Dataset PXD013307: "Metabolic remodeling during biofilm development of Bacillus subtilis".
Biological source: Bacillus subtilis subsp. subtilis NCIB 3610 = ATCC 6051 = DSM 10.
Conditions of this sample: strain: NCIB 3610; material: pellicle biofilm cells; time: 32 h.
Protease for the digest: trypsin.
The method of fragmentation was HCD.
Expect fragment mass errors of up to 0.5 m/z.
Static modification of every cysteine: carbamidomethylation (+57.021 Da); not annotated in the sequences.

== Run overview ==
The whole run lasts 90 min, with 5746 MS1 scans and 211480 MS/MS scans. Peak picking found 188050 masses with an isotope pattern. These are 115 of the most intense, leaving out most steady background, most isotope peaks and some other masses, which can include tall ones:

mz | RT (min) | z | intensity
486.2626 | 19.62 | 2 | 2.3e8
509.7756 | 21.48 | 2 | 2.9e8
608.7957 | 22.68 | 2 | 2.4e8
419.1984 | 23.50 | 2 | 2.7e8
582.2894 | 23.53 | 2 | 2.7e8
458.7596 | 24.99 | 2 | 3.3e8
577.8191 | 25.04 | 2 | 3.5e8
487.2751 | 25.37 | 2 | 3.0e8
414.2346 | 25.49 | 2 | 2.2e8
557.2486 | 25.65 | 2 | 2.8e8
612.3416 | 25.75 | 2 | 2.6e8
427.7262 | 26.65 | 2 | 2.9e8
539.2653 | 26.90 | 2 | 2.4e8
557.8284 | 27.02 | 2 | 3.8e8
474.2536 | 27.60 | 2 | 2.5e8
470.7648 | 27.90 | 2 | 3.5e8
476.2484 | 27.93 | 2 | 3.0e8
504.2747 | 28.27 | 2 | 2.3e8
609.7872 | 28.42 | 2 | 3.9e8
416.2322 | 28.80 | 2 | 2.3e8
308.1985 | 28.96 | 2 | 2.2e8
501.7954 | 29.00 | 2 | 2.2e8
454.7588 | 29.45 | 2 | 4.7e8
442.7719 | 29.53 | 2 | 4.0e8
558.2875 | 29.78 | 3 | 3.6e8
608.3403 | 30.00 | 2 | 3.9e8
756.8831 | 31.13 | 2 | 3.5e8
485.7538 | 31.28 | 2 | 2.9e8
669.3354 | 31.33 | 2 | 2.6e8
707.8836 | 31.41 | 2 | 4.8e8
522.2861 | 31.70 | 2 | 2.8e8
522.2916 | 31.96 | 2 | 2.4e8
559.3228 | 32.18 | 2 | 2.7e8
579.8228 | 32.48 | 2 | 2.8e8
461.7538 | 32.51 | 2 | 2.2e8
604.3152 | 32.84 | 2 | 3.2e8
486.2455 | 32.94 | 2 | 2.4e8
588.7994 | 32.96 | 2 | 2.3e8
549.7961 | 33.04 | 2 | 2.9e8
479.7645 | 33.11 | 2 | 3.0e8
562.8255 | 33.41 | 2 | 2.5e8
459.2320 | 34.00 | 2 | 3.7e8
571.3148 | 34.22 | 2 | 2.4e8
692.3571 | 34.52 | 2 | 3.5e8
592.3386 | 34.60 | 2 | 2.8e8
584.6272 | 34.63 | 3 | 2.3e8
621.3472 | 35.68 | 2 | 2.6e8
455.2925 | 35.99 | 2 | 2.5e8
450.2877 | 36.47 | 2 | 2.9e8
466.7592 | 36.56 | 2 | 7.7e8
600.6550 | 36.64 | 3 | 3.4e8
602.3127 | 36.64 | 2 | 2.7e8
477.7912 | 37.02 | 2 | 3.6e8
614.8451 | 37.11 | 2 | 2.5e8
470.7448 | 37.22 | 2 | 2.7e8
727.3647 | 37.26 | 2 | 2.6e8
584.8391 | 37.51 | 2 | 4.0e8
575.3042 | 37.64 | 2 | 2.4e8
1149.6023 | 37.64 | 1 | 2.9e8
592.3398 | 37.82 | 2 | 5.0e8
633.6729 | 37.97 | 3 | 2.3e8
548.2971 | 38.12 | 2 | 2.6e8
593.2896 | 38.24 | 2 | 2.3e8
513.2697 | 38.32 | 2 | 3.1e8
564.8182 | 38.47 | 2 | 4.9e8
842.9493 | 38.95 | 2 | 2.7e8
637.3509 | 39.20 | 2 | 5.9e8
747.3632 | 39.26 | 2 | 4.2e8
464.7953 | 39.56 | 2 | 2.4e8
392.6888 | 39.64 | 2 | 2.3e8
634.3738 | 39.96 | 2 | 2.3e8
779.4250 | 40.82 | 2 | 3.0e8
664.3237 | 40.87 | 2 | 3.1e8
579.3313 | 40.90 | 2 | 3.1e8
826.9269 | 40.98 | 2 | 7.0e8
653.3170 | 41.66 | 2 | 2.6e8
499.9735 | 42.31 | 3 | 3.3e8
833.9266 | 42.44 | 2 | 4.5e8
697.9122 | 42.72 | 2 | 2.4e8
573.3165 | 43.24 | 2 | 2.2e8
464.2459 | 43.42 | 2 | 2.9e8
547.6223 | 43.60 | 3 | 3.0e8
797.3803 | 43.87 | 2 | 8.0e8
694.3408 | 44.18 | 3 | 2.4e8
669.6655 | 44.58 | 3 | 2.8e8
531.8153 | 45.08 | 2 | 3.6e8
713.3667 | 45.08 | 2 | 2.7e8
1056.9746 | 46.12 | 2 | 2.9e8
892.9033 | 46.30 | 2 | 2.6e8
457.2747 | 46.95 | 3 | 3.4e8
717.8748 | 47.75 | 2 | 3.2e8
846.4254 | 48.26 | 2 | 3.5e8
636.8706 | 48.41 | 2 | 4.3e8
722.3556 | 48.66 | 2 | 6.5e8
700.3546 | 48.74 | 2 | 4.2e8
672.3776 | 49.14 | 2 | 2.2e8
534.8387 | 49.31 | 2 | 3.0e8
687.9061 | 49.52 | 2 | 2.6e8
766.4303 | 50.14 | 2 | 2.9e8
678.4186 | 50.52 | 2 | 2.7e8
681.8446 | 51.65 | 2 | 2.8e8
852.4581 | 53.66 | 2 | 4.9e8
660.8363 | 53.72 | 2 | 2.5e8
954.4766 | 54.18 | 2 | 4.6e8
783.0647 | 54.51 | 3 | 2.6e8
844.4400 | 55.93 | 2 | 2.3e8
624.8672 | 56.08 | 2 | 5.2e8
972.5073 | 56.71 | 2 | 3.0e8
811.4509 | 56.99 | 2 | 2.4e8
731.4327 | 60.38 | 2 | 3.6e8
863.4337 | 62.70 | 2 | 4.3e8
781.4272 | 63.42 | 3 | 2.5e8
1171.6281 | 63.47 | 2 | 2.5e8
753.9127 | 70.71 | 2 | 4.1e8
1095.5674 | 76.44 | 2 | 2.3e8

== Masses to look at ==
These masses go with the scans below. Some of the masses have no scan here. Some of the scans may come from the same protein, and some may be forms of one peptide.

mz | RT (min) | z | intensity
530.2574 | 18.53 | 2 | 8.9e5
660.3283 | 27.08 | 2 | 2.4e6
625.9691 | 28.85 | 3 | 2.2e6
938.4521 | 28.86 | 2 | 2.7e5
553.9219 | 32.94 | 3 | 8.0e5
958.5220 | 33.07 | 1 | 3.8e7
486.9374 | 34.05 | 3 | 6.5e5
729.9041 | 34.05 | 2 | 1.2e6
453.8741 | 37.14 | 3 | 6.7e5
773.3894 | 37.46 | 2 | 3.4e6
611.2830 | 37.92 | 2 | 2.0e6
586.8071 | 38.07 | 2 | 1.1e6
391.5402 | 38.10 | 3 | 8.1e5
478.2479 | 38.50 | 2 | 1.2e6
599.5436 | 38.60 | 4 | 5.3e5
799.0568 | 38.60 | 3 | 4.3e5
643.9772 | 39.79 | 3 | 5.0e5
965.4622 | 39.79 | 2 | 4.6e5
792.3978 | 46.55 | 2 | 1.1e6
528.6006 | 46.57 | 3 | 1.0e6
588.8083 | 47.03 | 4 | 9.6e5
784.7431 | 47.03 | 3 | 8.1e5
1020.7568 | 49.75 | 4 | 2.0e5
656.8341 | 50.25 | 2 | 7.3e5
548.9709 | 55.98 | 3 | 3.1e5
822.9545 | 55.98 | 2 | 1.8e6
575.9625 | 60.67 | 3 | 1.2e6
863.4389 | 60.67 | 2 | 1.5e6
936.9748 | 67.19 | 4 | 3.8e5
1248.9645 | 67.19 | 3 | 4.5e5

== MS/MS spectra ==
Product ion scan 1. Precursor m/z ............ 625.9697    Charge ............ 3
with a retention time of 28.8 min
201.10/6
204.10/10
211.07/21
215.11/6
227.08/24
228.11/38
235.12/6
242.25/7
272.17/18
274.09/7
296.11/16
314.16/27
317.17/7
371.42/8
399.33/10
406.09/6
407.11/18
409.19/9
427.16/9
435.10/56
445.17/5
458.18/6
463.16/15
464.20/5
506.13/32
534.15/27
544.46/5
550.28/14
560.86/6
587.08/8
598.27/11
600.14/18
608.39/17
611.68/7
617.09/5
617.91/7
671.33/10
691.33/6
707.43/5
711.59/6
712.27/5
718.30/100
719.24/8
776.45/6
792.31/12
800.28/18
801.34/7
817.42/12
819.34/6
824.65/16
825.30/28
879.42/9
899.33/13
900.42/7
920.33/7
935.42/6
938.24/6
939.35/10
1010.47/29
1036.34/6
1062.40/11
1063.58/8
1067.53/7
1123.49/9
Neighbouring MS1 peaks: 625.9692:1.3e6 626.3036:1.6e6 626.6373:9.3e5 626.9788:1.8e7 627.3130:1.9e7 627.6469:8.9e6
Marked peaks: 406.09 (y4), 463.16 (y5 +G), 600.14 (y6 +H), 671.33 (y7 +A), 800.28 (y8 +E), 899.33 (y9 +V), 1062.40 (y10 +Y), 611.68 (y11++ +C), 712.27 (y13++ +SI), 776.45 (y14++ +E), 825.30 (y15++ +P), 550.28 (y15+++), 228.11 (b2 +VQ), 707.43 (b12++), 445.17 (y5-H2O), 211.07 (b2-NH3), 464.20 (y5 isotope), 801.34 (y8 isotope), 900.42 (y9 isotope), 1063.58 (y10 isotope)
Likeliest peptide: VQPESICYVEAHGTGTK
Confidence: 0.99
Source protein: Polyketide synthase PksJ (pksJ, P40806)

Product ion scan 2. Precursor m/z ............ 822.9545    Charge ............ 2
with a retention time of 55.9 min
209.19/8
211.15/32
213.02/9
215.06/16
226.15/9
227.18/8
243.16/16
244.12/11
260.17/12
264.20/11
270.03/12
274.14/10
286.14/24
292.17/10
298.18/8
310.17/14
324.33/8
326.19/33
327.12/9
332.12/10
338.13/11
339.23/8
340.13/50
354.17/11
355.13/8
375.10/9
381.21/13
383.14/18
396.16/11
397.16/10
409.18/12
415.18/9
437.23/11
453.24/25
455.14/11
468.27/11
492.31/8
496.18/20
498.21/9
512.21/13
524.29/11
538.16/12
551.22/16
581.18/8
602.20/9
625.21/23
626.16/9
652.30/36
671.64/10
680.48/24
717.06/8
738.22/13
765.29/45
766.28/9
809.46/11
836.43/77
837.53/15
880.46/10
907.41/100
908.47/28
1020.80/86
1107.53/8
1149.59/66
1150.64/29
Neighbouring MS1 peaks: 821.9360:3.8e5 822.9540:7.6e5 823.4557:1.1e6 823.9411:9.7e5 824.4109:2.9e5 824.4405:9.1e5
Marked peaks: 338.13 (y2 +YR), 437.23 (y3 +V), 551.22 (y4 +N), 652.30 (y5 +T), 765.29 (y6 +L), 836.43 (y7 +A), 907.41 (y8 +A), 1149.59 (y10 +EL), 680.48 (y12++ +PI), 286.14 (b3 +LGD), 383.14 (b4 +P), 496.18 (b5 +I), 625.21 (b6 +E), 809.46 (b8 +LA), 880.46 (b9 +A), 468.27 (a5), 738.22 (b7 or y13++), 626.16 (b6 isotope), 766.28 (y6 isotope), 837.53 (y7 isotope), 908.47 (y8 isotope), 1150.64 (y10 isotope)
Likeliest peptide: LGDPIELAALTNVYR
Confidence: 0.99
Source protein: Polyketide synthase PksJ (pksJ, P40806)

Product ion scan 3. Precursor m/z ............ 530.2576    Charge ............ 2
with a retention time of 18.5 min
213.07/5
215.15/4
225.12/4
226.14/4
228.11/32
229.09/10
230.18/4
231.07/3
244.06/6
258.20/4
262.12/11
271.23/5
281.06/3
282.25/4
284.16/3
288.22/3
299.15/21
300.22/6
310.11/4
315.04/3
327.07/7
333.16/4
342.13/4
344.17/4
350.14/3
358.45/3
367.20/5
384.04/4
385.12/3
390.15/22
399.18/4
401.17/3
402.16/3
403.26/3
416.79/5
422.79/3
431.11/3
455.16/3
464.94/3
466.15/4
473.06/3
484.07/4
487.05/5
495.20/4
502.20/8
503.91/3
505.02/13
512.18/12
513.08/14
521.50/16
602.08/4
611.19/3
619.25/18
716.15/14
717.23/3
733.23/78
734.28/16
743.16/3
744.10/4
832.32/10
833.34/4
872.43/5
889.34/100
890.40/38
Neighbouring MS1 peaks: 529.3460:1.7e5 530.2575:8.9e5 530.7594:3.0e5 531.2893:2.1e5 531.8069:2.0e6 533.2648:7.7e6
Marked peaks: 262.12 (y2 +DK), 333.16 (y3 +A), 390.15 (y4 +G), 619.25 (y6 +ND), 733.23 (y7 +N), 832.32 (y8 +V), 889.34 (y9 +G), 502.20 (y10++ +I), 228.11 (b3 +GIG), 327.07 (b4 +V), 716.15 (y7-NH3), 299.15 (a4), 521.50 (precursor-H2O++), 717.23 (y7-NH3 isotope), 734.28 (y7 isotope), 833.34 (y8 isotope), 890.40 (y9 isotope)
Likeliest peptide: GIGVNNDGADK
Confidence: 0.99
Source protein: Polyketide synthase PksJ (pksJ, P40806)

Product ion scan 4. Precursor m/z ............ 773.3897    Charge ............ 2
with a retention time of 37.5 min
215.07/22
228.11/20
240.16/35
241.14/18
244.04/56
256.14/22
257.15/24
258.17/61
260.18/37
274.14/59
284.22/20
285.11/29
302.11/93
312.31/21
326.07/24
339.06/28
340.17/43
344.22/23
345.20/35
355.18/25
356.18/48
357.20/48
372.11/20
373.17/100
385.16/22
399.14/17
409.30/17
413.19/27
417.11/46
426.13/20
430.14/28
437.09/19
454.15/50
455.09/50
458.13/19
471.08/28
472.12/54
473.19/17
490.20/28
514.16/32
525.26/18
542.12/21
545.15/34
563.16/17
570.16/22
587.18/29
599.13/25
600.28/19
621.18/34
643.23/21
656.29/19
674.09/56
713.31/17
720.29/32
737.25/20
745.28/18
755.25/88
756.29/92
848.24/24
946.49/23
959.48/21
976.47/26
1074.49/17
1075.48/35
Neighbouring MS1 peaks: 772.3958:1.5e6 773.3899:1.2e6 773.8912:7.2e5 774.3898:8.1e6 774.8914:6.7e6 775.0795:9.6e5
Marked peaks: 490.20 (y4), 621.18 (y5 +M), 720.29 (y6 +V), 848.24 (y7 +Q), 976.47 (y8 +Q), 1075.48 (y9 +V), 257.15 (b3 +GQA), 372.11 (b4 +D), 471.08 (b5 +V), 570.16 (b6 +V), 959.48 (y8-NH3), 355.18 (b4-NH3), 454.15 (b5-NH3), 344.22 (a4), 542.12 (a6)
Likeliest peptide: GQADVVQQVMNQTK
Confidence: 0.99
Source protein: Polyketide synthase PksJ (pksJ, P40806)

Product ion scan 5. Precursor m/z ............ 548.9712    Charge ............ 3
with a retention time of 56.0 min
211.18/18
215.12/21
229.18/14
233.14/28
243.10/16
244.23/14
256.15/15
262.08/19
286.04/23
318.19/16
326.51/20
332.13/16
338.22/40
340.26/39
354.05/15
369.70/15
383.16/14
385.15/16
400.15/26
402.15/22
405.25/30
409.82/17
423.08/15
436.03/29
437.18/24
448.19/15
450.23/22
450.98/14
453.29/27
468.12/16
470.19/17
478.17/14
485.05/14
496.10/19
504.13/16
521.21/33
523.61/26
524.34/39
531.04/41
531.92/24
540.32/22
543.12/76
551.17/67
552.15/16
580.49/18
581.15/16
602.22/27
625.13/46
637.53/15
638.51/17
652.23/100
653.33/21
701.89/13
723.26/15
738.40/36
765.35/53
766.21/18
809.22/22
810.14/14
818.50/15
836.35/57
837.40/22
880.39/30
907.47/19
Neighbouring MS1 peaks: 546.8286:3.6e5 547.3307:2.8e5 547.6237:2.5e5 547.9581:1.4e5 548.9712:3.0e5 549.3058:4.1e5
Same neutral mass as scan 2, at another charge and at about the same time. The peaks in common include that scan's b9, y2, y3, y4, y5, y6, y7 and y8.
Marked peaks: 338.22 (y2 +YR), 437.18 (y3 +V), 551.17 (y4 +N), 652.23 (y5 +T), 765.35 (y6 +L), 836.35 (y7 +A), 907.47 (y8 +A), 286.04 (b3 +LGD), 496.10 (b5 +PI), 625.13 (b6 +E), 369.70 (b7++ +L), 405.25 (b8++ +A), 880.39 (b9 +A), 478.17 (b5-H2O), 383.16 (b4 or y6++), 543.12 (precursor-H2O+++), 552.15 (y4 isotope), 653.33 (y5 isotope), 766.21 (y6 isotope), 837.40 (y7 isotope)
Likeliest peptide: LGDPIELAALTNVYR
Confidence: 0.99
Source protein: Polyketide synthase PksJ (pksJ, P40806)

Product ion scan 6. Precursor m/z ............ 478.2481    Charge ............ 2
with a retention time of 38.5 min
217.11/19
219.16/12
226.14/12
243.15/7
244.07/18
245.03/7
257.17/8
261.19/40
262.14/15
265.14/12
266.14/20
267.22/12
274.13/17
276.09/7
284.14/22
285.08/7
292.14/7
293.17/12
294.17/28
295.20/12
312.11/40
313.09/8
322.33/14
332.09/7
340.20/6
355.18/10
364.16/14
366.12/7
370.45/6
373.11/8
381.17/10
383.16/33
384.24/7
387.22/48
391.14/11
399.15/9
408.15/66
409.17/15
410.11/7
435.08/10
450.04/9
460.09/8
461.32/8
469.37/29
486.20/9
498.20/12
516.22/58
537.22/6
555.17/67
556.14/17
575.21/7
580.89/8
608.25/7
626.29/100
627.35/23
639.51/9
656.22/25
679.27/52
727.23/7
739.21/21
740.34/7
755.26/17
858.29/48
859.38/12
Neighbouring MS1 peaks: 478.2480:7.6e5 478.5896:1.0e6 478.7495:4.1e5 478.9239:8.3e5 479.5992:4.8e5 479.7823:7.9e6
Marked peaks: 261.19 (y2 +NK), 408.15 (y3 +F), 555.17 (y4 +F), 626.29 (y5 +A), 739.21 (y6 +I), 370.45 (y6++), 217.11 (b2 +ES), 243.15 (y2-H2O), 244.07 (y2-NH3), 391.14 (y3-NH3), 537.22 (y4-H2O), 608.25 (y5-H2O), 312.11 (b3-H2O), 383.16 (b4-H2O), 469.37 (precursor-H2O++), 384.24 (b4-H2O isotope), 409.17 (y3 isotope), 556.14 (y4 isotope), 627.35 (y5 isotope), 740.34 (y6 isotope)
Likeliest peptide: ESIAFFNK
Confidence: 0.99
Source protein: Polyketide synthase PksJ (pksJ, P40806)

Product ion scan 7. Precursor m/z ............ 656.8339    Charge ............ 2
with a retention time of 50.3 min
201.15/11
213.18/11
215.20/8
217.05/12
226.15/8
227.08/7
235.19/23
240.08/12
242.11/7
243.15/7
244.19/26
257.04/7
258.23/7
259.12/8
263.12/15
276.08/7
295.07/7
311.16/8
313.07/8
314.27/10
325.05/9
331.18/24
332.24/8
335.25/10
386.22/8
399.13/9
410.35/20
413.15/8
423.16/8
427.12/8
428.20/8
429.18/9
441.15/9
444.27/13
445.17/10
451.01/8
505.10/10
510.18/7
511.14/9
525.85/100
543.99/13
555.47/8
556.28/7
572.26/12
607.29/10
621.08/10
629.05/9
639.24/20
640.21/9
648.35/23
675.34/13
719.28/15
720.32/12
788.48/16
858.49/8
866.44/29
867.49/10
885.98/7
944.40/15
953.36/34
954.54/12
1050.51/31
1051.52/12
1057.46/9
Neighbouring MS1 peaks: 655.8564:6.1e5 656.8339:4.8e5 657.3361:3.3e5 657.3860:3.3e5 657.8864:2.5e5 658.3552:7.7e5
Marked peaks: 244.19 (y2 +PK), 331.18 (y3 +S), 444.27 (y4 +I), 572.26 (y5 +Q), 719.28 (y6 +F), 866.44 (y7 +F), 953.36 (y8 +S), 1050.51 (y9 +P), 525.85 (y9++), 263.12 (b2 +FD), 226.15 (y2-H2O), 429.18 (b4-H2O), 867.49 (y7 isotope), 954.54 (y8 isotope), 1051.52 (y9 isotope)
Likeliest peptide: FDPSFFQISPK
Confidence: 0.99
Source protein: Polyketide synthase PksJ (pksJ, P40806)

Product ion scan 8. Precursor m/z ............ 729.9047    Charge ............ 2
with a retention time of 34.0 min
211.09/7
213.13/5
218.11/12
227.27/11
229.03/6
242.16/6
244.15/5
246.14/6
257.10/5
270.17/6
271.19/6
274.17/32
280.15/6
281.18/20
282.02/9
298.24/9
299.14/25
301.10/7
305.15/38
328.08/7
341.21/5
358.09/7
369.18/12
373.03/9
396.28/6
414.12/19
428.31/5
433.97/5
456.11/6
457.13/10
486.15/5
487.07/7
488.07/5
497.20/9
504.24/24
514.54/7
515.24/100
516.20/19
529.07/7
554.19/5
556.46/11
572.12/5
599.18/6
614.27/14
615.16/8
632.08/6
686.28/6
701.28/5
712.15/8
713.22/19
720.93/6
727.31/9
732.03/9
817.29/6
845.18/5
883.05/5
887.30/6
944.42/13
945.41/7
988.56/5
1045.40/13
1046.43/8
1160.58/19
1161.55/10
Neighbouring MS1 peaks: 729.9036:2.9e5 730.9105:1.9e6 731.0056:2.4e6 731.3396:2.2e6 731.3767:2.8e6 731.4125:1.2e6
Marked peaks: 218.11 (y2 +AK), 305.15 (y3 +S), 515.24 (y5 +PI), 614.27 (y6 +V), 727.31 (y7 +I), 988.56 (y9 +TC), 1045.40 (y10 +G), 1160.58 (y11 +D), 701.28 (y13++ +KI), 299.14 (b3 +GKI), 414.12 (b4 +D), 944.42 (b9), 497.20 (y5-H2O), 281.18 (b3-H2O), 396.28 (b4-H2O), 554.19 (b6-H2O), 271.19 (a3), 720.93 (precursor-H2O++), 516.20 (y5 isotope), 615.16 (y6 isotope), 945.41 (b9 isotope), 1046.43 (y10 isotope), 1161.55 (y11 isotope)
Likeliest peptide: GKIDGTCIVPISAK
Confidence: 0.99
Source protein: Polyketide synthase PksJ (pksJ, P40806)

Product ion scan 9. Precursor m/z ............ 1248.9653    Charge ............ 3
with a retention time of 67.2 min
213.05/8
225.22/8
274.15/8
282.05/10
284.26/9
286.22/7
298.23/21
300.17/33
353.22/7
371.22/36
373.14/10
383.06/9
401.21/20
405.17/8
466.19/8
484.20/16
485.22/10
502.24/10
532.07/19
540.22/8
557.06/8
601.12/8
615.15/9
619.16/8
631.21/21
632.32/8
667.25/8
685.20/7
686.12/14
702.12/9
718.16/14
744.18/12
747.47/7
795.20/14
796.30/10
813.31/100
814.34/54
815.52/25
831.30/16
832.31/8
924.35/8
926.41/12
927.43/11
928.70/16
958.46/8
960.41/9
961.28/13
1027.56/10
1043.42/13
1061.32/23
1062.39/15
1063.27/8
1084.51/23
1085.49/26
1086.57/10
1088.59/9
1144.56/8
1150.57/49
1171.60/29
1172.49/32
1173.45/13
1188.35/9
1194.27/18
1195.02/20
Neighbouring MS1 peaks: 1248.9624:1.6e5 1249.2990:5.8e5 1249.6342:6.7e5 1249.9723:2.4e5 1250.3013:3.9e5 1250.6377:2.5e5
Marked peaks: 284.26 (y2 +HK), 371.22 (y3 +S), 484.20 (y4 +I), 615.15 (y5 +M), 813.31 (y7 +PT), 926.41 (y8 +I), 1027.56 (y9 +T), 1084.51 (y10 +G), 1171.60 (y11 +S), 686.12 (y13++ +AQ), 928.70 (y17++), 1194.27 (y22++), 298.23 (b3 +ALL), 1188.35 (b22++), 353.22 (y3-H2O), 466.19 (y4-H2O), 814.34 (y7 isotope)
Likeliest peptide: ALLPSDTTESLETPDGYVSWVLAQSGTIPTMISHK
Confidence: 0.90
Source protein: Polyketide synthase PksJ (pksJ, P40806)

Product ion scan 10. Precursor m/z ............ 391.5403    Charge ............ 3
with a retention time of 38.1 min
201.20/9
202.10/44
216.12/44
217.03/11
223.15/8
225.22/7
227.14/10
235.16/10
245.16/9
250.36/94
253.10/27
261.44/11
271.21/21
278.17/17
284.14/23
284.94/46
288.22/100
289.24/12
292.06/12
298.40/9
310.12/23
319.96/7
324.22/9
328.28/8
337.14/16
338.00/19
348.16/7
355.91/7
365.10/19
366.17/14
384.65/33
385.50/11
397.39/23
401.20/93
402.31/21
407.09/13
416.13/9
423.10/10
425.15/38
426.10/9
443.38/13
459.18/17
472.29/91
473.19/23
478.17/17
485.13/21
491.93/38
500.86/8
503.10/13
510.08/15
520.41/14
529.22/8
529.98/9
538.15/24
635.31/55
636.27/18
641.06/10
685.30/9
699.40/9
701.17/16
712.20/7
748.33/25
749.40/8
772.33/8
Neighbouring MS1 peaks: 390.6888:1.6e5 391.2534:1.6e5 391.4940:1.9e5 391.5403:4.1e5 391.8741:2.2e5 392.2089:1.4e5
Marked peaks: 288.22 (y2 +LR), 401.20 (y3 +L), 201.20 (y3++), 472.29 (y4 +A), 635.31 (y5 +Y), 748.33 (y6 +I), 500.86 (y8++ +DH), 529.22 (y9++ +G), 425.15 (b4), 538.15 (b5 +I), 701.17 (b6 +Y), 772.33 (b7 +A), 407.09 (b4-H2O), 443.38 (y7++ or b8++), 402.31 (y3 isotope), 426.10 (b4 isotope), 473.19 (y4 isotope), 636.27 (y5 isotope), 749.40 (y6 isotope)
Likeliest peptide: DGDHIYALLR
Confidence: 0.99
Source protein: Polyketide synthase PksJ (pksJ, P40806)

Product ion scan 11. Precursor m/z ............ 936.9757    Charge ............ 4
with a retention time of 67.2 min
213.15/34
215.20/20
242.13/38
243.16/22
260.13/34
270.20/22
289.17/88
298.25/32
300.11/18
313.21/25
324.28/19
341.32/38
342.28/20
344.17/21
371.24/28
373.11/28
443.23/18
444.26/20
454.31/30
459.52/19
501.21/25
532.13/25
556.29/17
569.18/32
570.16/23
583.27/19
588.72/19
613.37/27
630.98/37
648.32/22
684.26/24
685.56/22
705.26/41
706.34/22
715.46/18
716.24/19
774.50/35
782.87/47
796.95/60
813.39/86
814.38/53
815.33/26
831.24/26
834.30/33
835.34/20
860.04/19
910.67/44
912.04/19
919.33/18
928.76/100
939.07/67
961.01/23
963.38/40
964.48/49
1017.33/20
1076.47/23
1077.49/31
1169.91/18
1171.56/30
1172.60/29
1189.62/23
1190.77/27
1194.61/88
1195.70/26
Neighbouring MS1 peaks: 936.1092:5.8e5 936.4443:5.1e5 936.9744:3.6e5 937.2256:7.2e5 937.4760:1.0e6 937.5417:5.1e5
Same neutral mass as scan 9, in a different charge state and at about the same time. The peaks in common include scan 9's b3, y3, y7, y11 and y17++.
Marked peaks: 371.24 (y3 +SHK), 716.24 (y6 +TMI), 813.39 (y7 +P), 1171.56 (y11), 928.76 (y17++), 298.25 (b3 +ALL), 270.20 (a3), 814.38 (y7 isotope)
Likeliest peptide: ALLPSDTTESLETPDGYVSWVLAQSGTIPTMISHK
Confidence: 0.90
Source protein: Polyketide synthase PksJ (pksJ, P40806)

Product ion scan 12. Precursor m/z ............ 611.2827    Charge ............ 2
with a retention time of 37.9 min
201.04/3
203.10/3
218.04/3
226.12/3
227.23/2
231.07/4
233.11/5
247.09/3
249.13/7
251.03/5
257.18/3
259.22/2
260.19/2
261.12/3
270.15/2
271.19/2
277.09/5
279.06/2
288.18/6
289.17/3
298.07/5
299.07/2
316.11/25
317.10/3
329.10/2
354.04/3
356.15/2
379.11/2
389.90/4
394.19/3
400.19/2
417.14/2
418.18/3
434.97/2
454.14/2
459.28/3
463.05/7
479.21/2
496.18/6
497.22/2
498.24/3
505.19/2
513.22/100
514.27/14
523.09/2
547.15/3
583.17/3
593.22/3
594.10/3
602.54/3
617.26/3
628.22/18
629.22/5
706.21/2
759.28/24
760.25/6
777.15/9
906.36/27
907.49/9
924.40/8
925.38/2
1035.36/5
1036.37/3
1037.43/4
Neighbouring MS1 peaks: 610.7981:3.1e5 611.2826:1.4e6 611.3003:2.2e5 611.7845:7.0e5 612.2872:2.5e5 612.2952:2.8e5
Marked peaks: 513.22 (y4), 628.22 (y5 +D), 759.28 (y6 +M), 906.36 (y7 +F), 1035.36 (y8 +E), 316.11 (b3 +DAE), 463.05 (b4 +F), 594.10 (b5 +M), 270.15 (y2-H2O), 496.18 (y4-NH3), 298.07 (b3-H2O), 497.22 (y4-NH3 isotope), 514.27 (y4 isotope), 629.22 (y5 isotope), 760.25 (y6 isotope), 907.49 (y7 isotope), 1036.37 (y8 isotope)
Likeliest peptide: DAEFMDPQLR
Confidence: 0.99
Source protein: Polyketide synthase PksJ (pksJ, P40806)

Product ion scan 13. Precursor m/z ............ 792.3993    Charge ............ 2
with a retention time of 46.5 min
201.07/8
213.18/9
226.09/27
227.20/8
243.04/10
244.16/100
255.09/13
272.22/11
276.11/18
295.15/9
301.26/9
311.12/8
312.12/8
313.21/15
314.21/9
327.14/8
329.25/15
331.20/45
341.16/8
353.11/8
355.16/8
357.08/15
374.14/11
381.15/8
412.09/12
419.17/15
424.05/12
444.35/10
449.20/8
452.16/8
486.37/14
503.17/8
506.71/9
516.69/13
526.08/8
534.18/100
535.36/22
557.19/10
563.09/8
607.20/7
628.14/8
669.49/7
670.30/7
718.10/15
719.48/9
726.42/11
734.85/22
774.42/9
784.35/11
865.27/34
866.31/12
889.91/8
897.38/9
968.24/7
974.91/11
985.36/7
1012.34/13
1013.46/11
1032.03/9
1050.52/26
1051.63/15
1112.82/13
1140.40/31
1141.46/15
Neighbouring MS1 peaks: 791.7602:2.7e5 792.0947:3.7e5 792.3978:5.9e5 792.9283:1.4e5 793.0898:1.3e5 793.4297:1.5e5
Relative to scan 7, this peptide measures about 271.13 Da heavier. Shared peaks include scan 7's y3, y4 and y9. Shifted by that mass: that scan's b2 to 534.18 (b4 here).
Marked peaks: 331.20 (y3 +SPK), 444.35 (y4 +I), 1050.52 (y9), 734.85 (y12++ +RFD), 419.17 (b3 +DRF), 534.18 (b4 +D), 718.10 (b6 +PS), 865.27 (b7 +F), 1012.34 (b8 +F), 1140.40 (b9 +Q), 226.09 (y2-H2O), 255.09 (b2-NH3), 244.16 (y2 or a2), 719.48 (y6 or b12++), 535.36 (b4 isotope), 1051.63 (y9 isotope), 1141.46 (b9 isotope)
Likeliest peptide: DRFDPSFFQISPK
Confidence: 0.99
Source protein: Polyketide synthase PksJ (pksJ, P40806)

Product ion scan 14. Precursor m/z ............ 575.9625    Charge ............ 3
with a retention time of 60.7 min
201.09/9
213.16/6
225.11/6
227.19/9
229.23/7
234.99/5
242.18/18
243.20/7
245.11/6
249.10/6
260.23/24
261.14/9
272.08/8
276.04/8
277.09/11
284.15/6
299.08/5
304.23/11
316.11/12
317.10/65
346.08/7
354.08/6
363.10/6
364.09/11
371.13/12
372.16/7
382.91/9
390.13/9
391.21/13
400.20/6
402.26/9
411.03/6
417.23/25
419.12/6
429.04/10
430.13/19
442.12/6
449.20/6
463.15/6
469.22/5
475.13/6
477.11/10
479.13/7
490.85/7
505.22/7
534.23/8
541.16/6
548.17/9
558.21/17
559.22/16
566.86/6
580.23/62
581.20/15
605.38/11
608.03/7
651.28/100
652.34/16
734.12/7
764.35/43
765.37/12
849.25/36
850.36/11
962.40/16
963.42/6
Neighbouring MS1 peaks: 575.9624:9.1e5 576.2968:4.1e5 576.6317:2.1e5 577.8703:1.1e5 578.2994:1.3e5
Marked peaks: 304.23 (y2 +ER), 417.23 (y3 +L), 580.23 (y4 +Y), 651.28 (y5 +A), 764.35 (y6 +L), 382.91 (y6++), 242.18 (b2 +LQ), 371.13 (b3 +E), 534.23 (b4 +Y), 605.38 (b5 +A), 849.25 (b7 +ED), 962.40 (b8 +I), 400.20 (y3-NH3), 225.11 (b2-NH3), 354.08 (b3-NH3), 581.20 (y4 isotope), 652.34 (y5 isotope), 765.37 (y6 isotope), 850.36 (b7 isotope), 963.42 (b8 isotope)
Likeliest peptide: LQEYAEDILAYLER
Confidence: 0.99
Source protein: Polyketide synthase PksJ (pksJ, P40806)

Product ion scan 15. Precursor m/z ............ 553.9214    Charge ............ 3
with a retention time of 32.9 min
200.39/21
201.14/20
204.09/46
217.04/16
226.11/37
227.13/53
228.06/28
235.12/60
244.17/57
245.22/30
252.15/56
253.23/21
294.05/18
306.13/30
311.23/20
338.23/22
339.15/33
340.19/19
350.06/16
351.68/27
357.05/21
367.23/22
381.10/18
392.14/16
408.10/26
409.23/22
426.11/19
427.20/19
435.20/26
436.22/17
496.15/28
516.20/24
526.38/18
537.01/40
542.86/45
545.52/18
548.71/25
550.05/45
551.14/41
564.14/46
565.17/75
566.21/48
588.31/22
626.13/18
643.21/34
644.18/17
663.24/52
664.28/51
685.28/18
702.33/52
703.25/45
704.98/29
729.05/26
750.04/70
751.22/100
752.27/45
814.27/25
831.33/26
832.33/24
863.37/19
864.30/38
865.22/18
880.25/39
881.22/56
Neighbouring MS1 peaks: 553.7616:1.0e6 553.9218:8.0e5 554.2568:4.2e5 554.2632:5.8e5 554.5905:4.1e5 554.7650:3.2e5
Marked peaks: 204.09 (y2 +GK), 588.31 (y5 +LRD), 702.33 (y6 +N), 351.68 (y6++), 831.33 (y7 +E), 704.98 (y11++), 516.20 (y12+++ +H), 252.15 (b2 +NH), 367.23 (b3 +D), 496.15 (b4 +E), 643.21 (b5 +F), 537.01 (b8++ +WEN), 729.05 (b11++ +LRD), 350.06 (b3-NH3), 626.13 (b5-NH3), 339.15 (a3), 235.12 (y6+++ or b2-NH3), 644.18 (b5 isotope)
Likeliest peptide: NHDEFWENLRDGK
Confidence: 0.99
Source protein: Polyketide synthase PksJ (pksJ, P40806)

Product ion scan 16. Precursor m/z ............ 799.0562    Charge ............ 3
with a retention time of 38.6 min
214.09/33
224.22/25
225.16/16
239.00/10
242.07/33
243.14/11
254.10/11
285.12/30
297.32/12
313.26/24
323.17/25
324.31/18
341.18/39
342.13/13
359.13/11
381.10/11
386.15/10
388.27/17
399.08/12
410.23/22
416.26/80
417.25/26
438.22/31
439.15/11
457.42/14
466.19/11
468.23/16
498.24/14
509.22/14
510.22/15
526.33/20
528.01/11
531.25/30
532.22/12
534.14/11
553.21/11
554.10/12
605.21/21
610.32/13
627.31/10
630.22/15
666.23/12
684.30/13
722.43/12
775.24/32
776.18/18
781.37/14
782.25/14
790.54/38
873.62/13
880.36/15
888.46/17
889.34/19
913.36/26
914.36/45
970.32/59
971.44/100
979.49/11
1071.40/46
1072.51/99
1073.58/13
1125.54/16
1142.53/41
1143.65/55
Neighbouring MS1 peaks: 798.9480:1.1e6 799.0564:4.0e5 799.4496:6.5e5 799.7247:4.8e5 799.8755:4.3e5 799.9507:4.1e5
Marked peaks: 381.10 (y3 +AYK), 468.23 (y4 +S), 605.21 (y5 +H), 775.24 (y7 +GL), 388.27 (y7++), 888.46 (y8 +I), 242.07 (b3 +GPS), 534.14 (b5-H2O), 214.09 (a3), 776.18 (y7 isotope)
Likeliest peptide: GPSYFVHANCSSSLIGLHSAYK
Confidence: 0.90
Source protein: Polyketide synthase PksJ (pksJ, P40806)

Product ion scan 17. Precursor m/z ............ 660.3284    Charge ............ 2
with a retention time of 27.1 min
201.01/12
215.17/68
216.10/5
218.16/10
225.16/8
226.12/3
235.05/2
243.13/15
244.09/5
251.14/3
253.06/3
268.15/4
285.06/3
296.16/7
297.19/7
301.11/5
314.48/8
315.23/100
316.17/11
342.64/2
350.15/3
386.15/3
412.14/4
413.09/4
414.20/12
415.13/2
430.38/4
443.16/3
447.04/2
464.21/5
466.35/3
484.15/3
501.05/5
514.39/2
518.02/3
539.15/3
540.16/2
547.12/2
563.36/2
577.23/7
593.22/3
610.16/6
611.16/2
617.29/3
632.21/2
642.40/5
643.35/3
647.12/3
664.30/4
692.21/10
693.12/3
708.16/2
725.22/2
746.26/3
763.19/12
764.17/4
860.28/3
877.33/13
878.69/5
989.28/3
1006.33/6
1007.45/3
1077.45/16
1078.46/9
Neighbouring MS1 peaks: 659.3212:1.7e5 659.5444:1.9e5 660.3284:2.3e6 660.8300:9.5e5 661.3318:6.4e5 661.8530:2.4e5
Marked peaks: 218.16 (y2 +AK), 315.23 (y3 +P), 414.20 (y4 +V), 577.23 (y5 +Y), 692.21 (y6 +D), 763.19 (y7 +A), 877.33 (y8 +N), 1006.33 (y9 +E), 1077.45 (y10 +A), 243.13 (b2 +EI), 443.16 (b4 +AE), 201.01 (y2-NH3), 746.26 (y7-NH3), 225.16 (b2-H2O), 296.16 (b3-H2O), 610.16 (b6-H2O), 725.22 (b7-H2O), 215.17 (a2), 693.12 (y6 isotope), 764.17 (y7 isotope), 1007.45 (y9 isotope), 1078.46 (y10 isotope)
Likeliest peptide: EIAENADYVPAK
Confidence: 0.99
Source protein: Polyketide synthase PksJ (pksJ, P40806)

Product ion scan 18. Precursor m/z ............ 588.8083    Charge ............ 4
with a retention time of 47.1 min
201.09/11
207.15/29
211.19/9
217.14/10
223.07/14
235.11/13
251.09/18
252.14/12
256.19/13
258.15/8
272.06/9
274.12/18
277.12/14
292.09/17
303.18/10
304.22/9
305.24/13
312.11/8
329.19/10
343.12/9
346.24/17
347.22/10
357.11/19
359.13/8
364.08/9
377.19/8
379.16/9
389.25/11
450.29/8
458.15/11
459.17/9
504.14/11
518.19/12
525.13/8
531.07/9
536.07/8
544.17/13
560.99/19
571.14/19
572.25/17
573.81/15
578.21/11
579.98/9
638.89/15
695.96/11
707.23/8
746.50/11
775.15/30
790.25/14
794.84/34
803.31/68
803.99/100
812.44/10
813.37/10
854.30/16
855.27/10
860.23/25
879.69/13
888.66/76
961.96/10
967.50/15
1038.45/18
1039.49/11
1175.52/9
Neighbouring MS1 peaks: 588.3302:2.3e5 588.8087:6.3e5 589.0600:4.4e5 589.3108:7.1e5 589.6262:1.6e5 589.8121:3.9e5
Marked peaks: 303.18 (y2 +KR), 450.29 (y3 +F), 578.21 (y4 +Q), 707.23 (y5 +E), 854.30 (y6 +F), 967.50 (y7 +I), 1038.45 (y8 +A), 1175.52 (y9 +H), 638.89 (y10++ +T), 695.96 (y11++ +N), 746.50 (y12++ +T), 775.15 (y13++ +G), 803.31 (y14++ +G), 536.07 (y14+++), 860.23 (y15++ +L), 573.81 (y15+++), 888.66 (y16++ +G), 961.96 (y17++ +F), 256.19 (b3 +AAL), 343.12 (b4 +S), 794.84 (y14-NH3++ or y14-H2O++), 855.27 (y6 isotope), 1039.49 (y8 isotope)
Likeliest peptide: AALSSFGLGGTNTHAIFEQFKR
Confidence: 0.99
Source protein: Polyketide synthase PksJ (pksJ, P40806)

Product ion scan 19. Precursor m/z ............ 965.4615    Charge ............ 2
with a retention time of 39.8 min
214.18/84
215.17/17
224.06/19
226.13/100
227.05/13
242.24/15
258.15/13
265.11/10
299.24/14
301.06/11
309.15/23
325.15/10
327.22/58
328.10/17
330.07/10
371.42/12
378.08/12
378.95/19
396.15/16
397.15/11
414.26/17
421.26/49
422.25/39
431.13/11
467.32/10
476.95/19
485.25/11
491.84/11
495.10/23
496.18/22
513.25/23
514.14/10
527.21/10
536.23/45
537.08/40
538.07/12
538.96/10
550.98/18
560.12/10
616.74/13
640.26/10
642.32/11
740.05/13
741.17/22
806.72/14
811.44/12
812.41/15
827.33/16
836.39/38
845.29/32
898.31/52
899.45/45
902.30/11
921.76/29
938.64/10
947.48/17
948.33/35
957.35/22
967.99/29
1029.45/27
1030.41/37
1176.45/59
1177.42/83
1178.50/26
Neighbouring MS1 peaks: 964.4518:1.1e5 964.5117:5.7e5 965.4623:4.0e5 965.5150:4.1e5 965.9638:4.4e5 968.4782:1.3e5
Marked peaks: 740.05 (y6), 811.44 (y7 +A), 898.31 (y8 +S), 1029.45 (y9 +M), 1176.45 (y10 +F), 845.29 (y15++), 242.24 (b2 +QI), 467.32 (b4 +PQ), 224.06 (b2-H2O), 214.18 (a2)
Likeliest peptide: QIPQTSVFMSASNNSYR
Confidence: 0.99
Source protein: Polyketide synthase PksJ (pksJ, P40806)

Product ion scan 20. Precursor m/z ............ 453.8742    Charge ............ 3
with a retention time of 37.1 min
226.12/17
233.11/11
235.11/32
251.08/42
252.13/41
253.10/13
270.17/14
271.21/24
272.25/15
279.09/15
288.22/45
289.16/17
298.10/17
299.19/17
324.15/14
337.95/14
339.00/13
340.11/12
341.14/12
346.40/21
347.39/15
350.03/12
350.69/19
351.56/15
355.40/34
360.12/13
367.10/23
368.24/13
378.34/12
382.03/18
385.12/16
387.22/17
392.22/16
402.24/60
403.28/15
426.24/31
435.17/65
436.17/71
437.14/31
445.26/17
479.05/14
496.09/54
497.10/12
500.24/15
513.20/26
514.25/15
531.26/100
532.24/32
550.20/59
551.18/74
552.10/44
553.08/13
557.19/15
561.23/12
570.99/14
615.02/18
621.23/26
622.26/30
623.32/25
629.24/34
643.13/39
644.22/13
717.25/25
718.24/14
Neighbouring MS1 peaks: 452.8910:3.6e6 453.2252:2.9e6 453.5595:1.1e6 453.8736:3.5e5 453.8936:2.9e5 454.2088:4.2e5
Compared with scan 15, this peptide measures about 300.14 Da lighter. Recurring here: that scan's b3, b4 and b5. Shifted by that mass: that scan's y5 to 288.22 (y2 here), y6 to 402.24 (y3 here), y7 to 531.26 (y4 here).
Marked peaks: 288.22 (y2 +LR), 402.24 (y3 +N), 531.26 (y4 +E), 717.25 (y5 +W), 367.10 (b3 +NHD), 496.09 (b4 +E), 643.13 (b5 +F), 270.17 (y2-H2O), 513.20 (y4-H2O), 403.28 (y3 isotope), 497.10 (b4 isotope), 532.24 (y4 isotope), 644.22 (b5 isotope), 718.24 (y5 isotope)
Likeliest peptide: NHDEFWENLR
Confidence: 0.99
Source protein: Polyketide synthase PksJ (pksJ, P40806)

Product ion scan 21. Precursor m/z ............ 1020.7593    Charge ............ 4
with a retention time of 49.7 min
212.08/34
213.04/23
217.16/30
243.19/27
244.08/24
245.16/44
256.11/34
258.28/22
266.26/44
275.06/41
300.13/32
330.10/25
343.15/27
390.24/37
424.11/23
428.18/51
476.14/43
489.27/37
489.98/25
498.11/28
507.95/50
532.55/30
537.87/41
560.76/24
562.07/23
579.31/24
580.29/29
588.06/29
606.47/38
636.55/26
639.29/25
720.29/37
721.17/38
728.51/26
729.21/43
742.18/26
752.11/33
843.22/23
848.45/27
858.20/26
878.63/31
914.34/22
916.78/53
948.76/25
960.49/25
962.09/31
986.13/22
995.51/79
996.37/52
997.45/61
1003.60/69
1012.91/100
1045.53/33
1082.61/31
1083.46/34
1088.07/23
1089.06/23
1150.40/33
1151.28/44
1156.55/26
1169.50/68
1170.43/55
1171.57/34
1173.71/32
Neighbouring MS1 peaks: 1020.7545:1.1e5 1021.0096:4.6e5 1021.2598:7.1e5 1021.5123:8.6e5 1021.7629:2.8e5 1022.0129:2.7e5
Marked peaks: 275.06 (y2 +QK), 390.24 (y3 +D), 489.27 (y4 +V), 995.51 (y8), 1082.61 (y9 +S), 1169.50 (y10 +S), 330.10 (b3 +VVM), 636.55 (b11++), 728.51 (b13++ +PS), 916.78 (b16++ +VNY), 1150.40 (b20++), 996.37 (y8 isotope), 1170.43 (y10 isotope)
Likeliest peptide: VVMSLYHQELAPSVNYKEPNPNTDLASSPFYVVDQK
Confidence: 0.90
Source protein: Polyketide synthase PksJ (pksJ, P40806)

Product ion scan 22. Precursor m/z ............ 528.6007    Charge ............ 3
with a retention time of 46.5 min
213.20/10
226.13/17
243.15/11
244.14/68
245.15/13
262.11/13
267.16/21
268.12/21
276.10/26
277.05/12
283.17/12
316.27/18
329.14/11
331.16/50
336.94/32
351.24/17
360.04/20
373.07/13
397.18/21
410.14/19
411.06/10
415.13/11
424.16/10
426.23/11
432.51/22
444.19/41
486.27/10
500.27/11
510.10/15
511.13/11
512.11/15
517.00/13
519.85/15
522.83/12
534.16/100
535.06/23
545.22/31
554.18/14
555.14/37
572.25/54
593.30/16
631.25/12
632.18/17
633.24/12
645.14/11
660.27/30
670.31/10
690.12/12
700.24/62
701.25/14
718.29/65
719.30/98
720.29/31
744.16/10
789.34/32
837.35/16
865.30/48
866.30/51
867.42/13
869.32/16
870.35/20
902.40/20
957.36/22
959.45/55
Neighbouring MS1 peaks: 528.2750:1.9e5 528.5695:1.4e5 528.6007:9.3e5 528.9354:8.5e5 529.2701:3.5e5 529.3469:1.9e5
The same neutral mass as scan 13, in a different charge state and at about the same time. Recurring here: that scan's b4, b6, b7, y3 and y4.
Marked peaks: 244.14 (y2 +PK), 331.16 (y3 +S), 444.19 (y4 +I), 572.25 (y5 +Q), 866.30 (y7 +FF), 534.16 (b4), 631.25 (b5 +P), 316.27 (b5++), 718.29 (b6 +S), 865.30 (b7 +F), 426.23 (y4-H2O), 700.24 (b6-H2O), 360.04 (y6++ or b6++), 719.30 (y6 or b12++), 522.83 (precursor-H2O+++), 535.06 (b4 isotope), 701.25 (b6-H2O isotope), 867.42 (y7 isotope)
Likeliest peptide: DRFDPSFFQISPK
Confidence: 0.99
Source protein: Polyketide synthase PksJ (pksJ, P40806)

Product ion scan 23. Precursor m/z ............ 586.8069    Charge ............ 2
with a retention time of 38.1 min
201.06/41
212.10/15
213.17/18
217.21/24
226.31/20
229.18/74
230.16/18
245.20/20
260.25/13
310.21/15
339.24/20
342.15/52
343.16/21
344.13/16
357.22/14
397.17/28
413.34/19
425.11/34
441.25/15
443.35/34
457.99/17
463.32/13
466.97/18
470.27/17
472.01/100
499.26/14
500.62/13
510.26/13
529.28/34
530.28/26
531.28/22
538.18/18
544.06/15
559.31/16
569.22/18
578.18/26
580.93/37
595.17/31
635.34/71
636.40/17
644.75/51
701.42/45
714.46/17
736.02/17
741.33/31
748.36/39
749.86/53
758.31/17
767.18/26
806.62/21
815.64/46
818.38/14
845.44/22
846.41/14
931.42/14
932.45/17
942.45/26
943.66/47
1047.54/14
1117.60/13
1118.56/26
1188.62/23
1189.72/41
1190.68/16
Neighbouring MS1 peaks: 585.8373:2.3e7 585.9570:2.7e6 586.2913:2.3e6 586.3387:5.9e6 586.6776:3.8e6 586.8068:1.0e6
The same neutral mass as scan 10, at another charge and at about the same time. Recurring here: that scan's b4, b5, b6, y4, y5, y6 and y9++.
Marked peaks: 472.01 (y4), 635.34 (y5 +Y), 748.36 (y6 +I), 529.28 (y9++ +GDH), 425.11 (b4), 538.18 (b5 +I), 701.42 (b6 +Y), 260.25 (a3), 397.17 (a4), 443.35 (y7++ or b8++), 636.40 (y5 isotope)
Likeliest peptide: DGDHIYALLR
Confidence: 0.99
Source protein: Polyketide synthase PksJ (pksJ, P40806)

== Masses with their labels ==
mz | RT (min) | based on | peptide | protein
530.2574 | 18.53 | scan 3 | GIGVNNDGADK | pksJ
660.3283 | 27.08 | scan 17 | EIAENADYVPAK | pksJ
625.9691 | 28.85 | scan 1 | VQPESICYVEAHGTGTK | pksJ
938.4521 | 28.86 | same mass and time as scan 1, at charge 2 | VQPESICYVEAHGTGTK | pksJ
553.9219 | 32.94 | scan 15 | NHDEFWENLRDGK | pksJ
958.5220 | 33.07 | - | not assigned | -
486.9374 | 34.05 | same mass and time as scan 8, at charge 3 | GKIDGTCIVPISAK | pksJ
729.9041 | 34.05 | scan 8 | GKIDGTCIVPISAK | pksJ
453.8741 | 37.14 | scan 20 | NHDEFWENLR | pksJ
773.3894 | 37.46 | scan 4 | GQADVVQQVMNQTK | pksJ
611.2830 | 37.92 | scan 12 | DAEFMDPQLR | pksJ
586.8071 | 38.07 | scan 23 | DGDHIYALLR | pksJ
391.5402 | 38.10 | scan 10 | DGDHIYALLR | pksJ
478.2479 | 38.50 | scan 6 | ESIAFFNK | pksJ
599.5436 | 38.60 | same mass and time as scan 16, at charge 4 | GPSYFVHANCSSSLIGLHSAYK | pksJ
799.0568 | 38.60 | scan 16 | GPSYFVHANCSSSLIGLHSAYK | pksJ
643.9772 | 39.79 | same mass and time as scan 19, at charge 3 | QIPQTSVFMSASNNSYR | pksJ
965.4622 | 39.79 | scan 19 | QIPQTSVFMSASNNSYR | pksJ
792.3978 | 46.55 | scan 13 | DRFDPSFFQISPK | pksJ
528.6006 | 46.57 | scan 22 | DRFDPSFFQISPK | pksJ
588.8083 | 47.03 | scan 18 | AALSSFGLGGTNTHAIFEQFKR | pksJ
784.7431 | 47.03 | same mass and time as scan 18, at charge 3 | AALSSFGLGGTNTHAIFEQFKR | pksJ
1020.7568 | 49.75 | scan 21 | VVMSLYHQELAPSVNYKEPNPNTDLASSPFYVVDQK | pksJ
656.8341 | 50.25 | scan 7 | FDPSFFQISPK | pksJ
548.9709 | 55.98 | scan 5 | LGDPIELAALTNVYR | pksJ
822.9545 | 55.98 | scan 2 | LGDPIELAALTNVYR | pksJ
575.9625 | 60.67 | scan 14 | LQEYAEDILAYLER | pksJ
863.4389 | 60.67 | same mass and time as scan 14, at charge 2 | LQEYAEDILAYLER | pksJ
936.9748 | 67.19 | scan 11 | ALLPSDTTESLETPDGYVSWVLAQSGTIPTMISHK | pksJ
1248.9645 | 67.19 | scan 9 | ALLPSDTTESLETPDGYVSWVLAQSGTIPTMISHK | pksJ

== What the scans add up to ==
- Scans 1, 2, 3, 4, 5, 6, 7, 8, 9, 10, 11, 12, 13, 14, 15, 16, 17, 18, 19, 20, 21, 22 and 23: 19 peptides of Polyketide synthase PksJ (pksJ, P40806). These scans cover residues 1777-1797, 1808-1819, 1826-1848, 1867-1918, 1923-1944, 2013-2033, 2043-2088, 2121-2156, 2168-2189, 2194-2207 and 2212-2225 of its 5043 residues.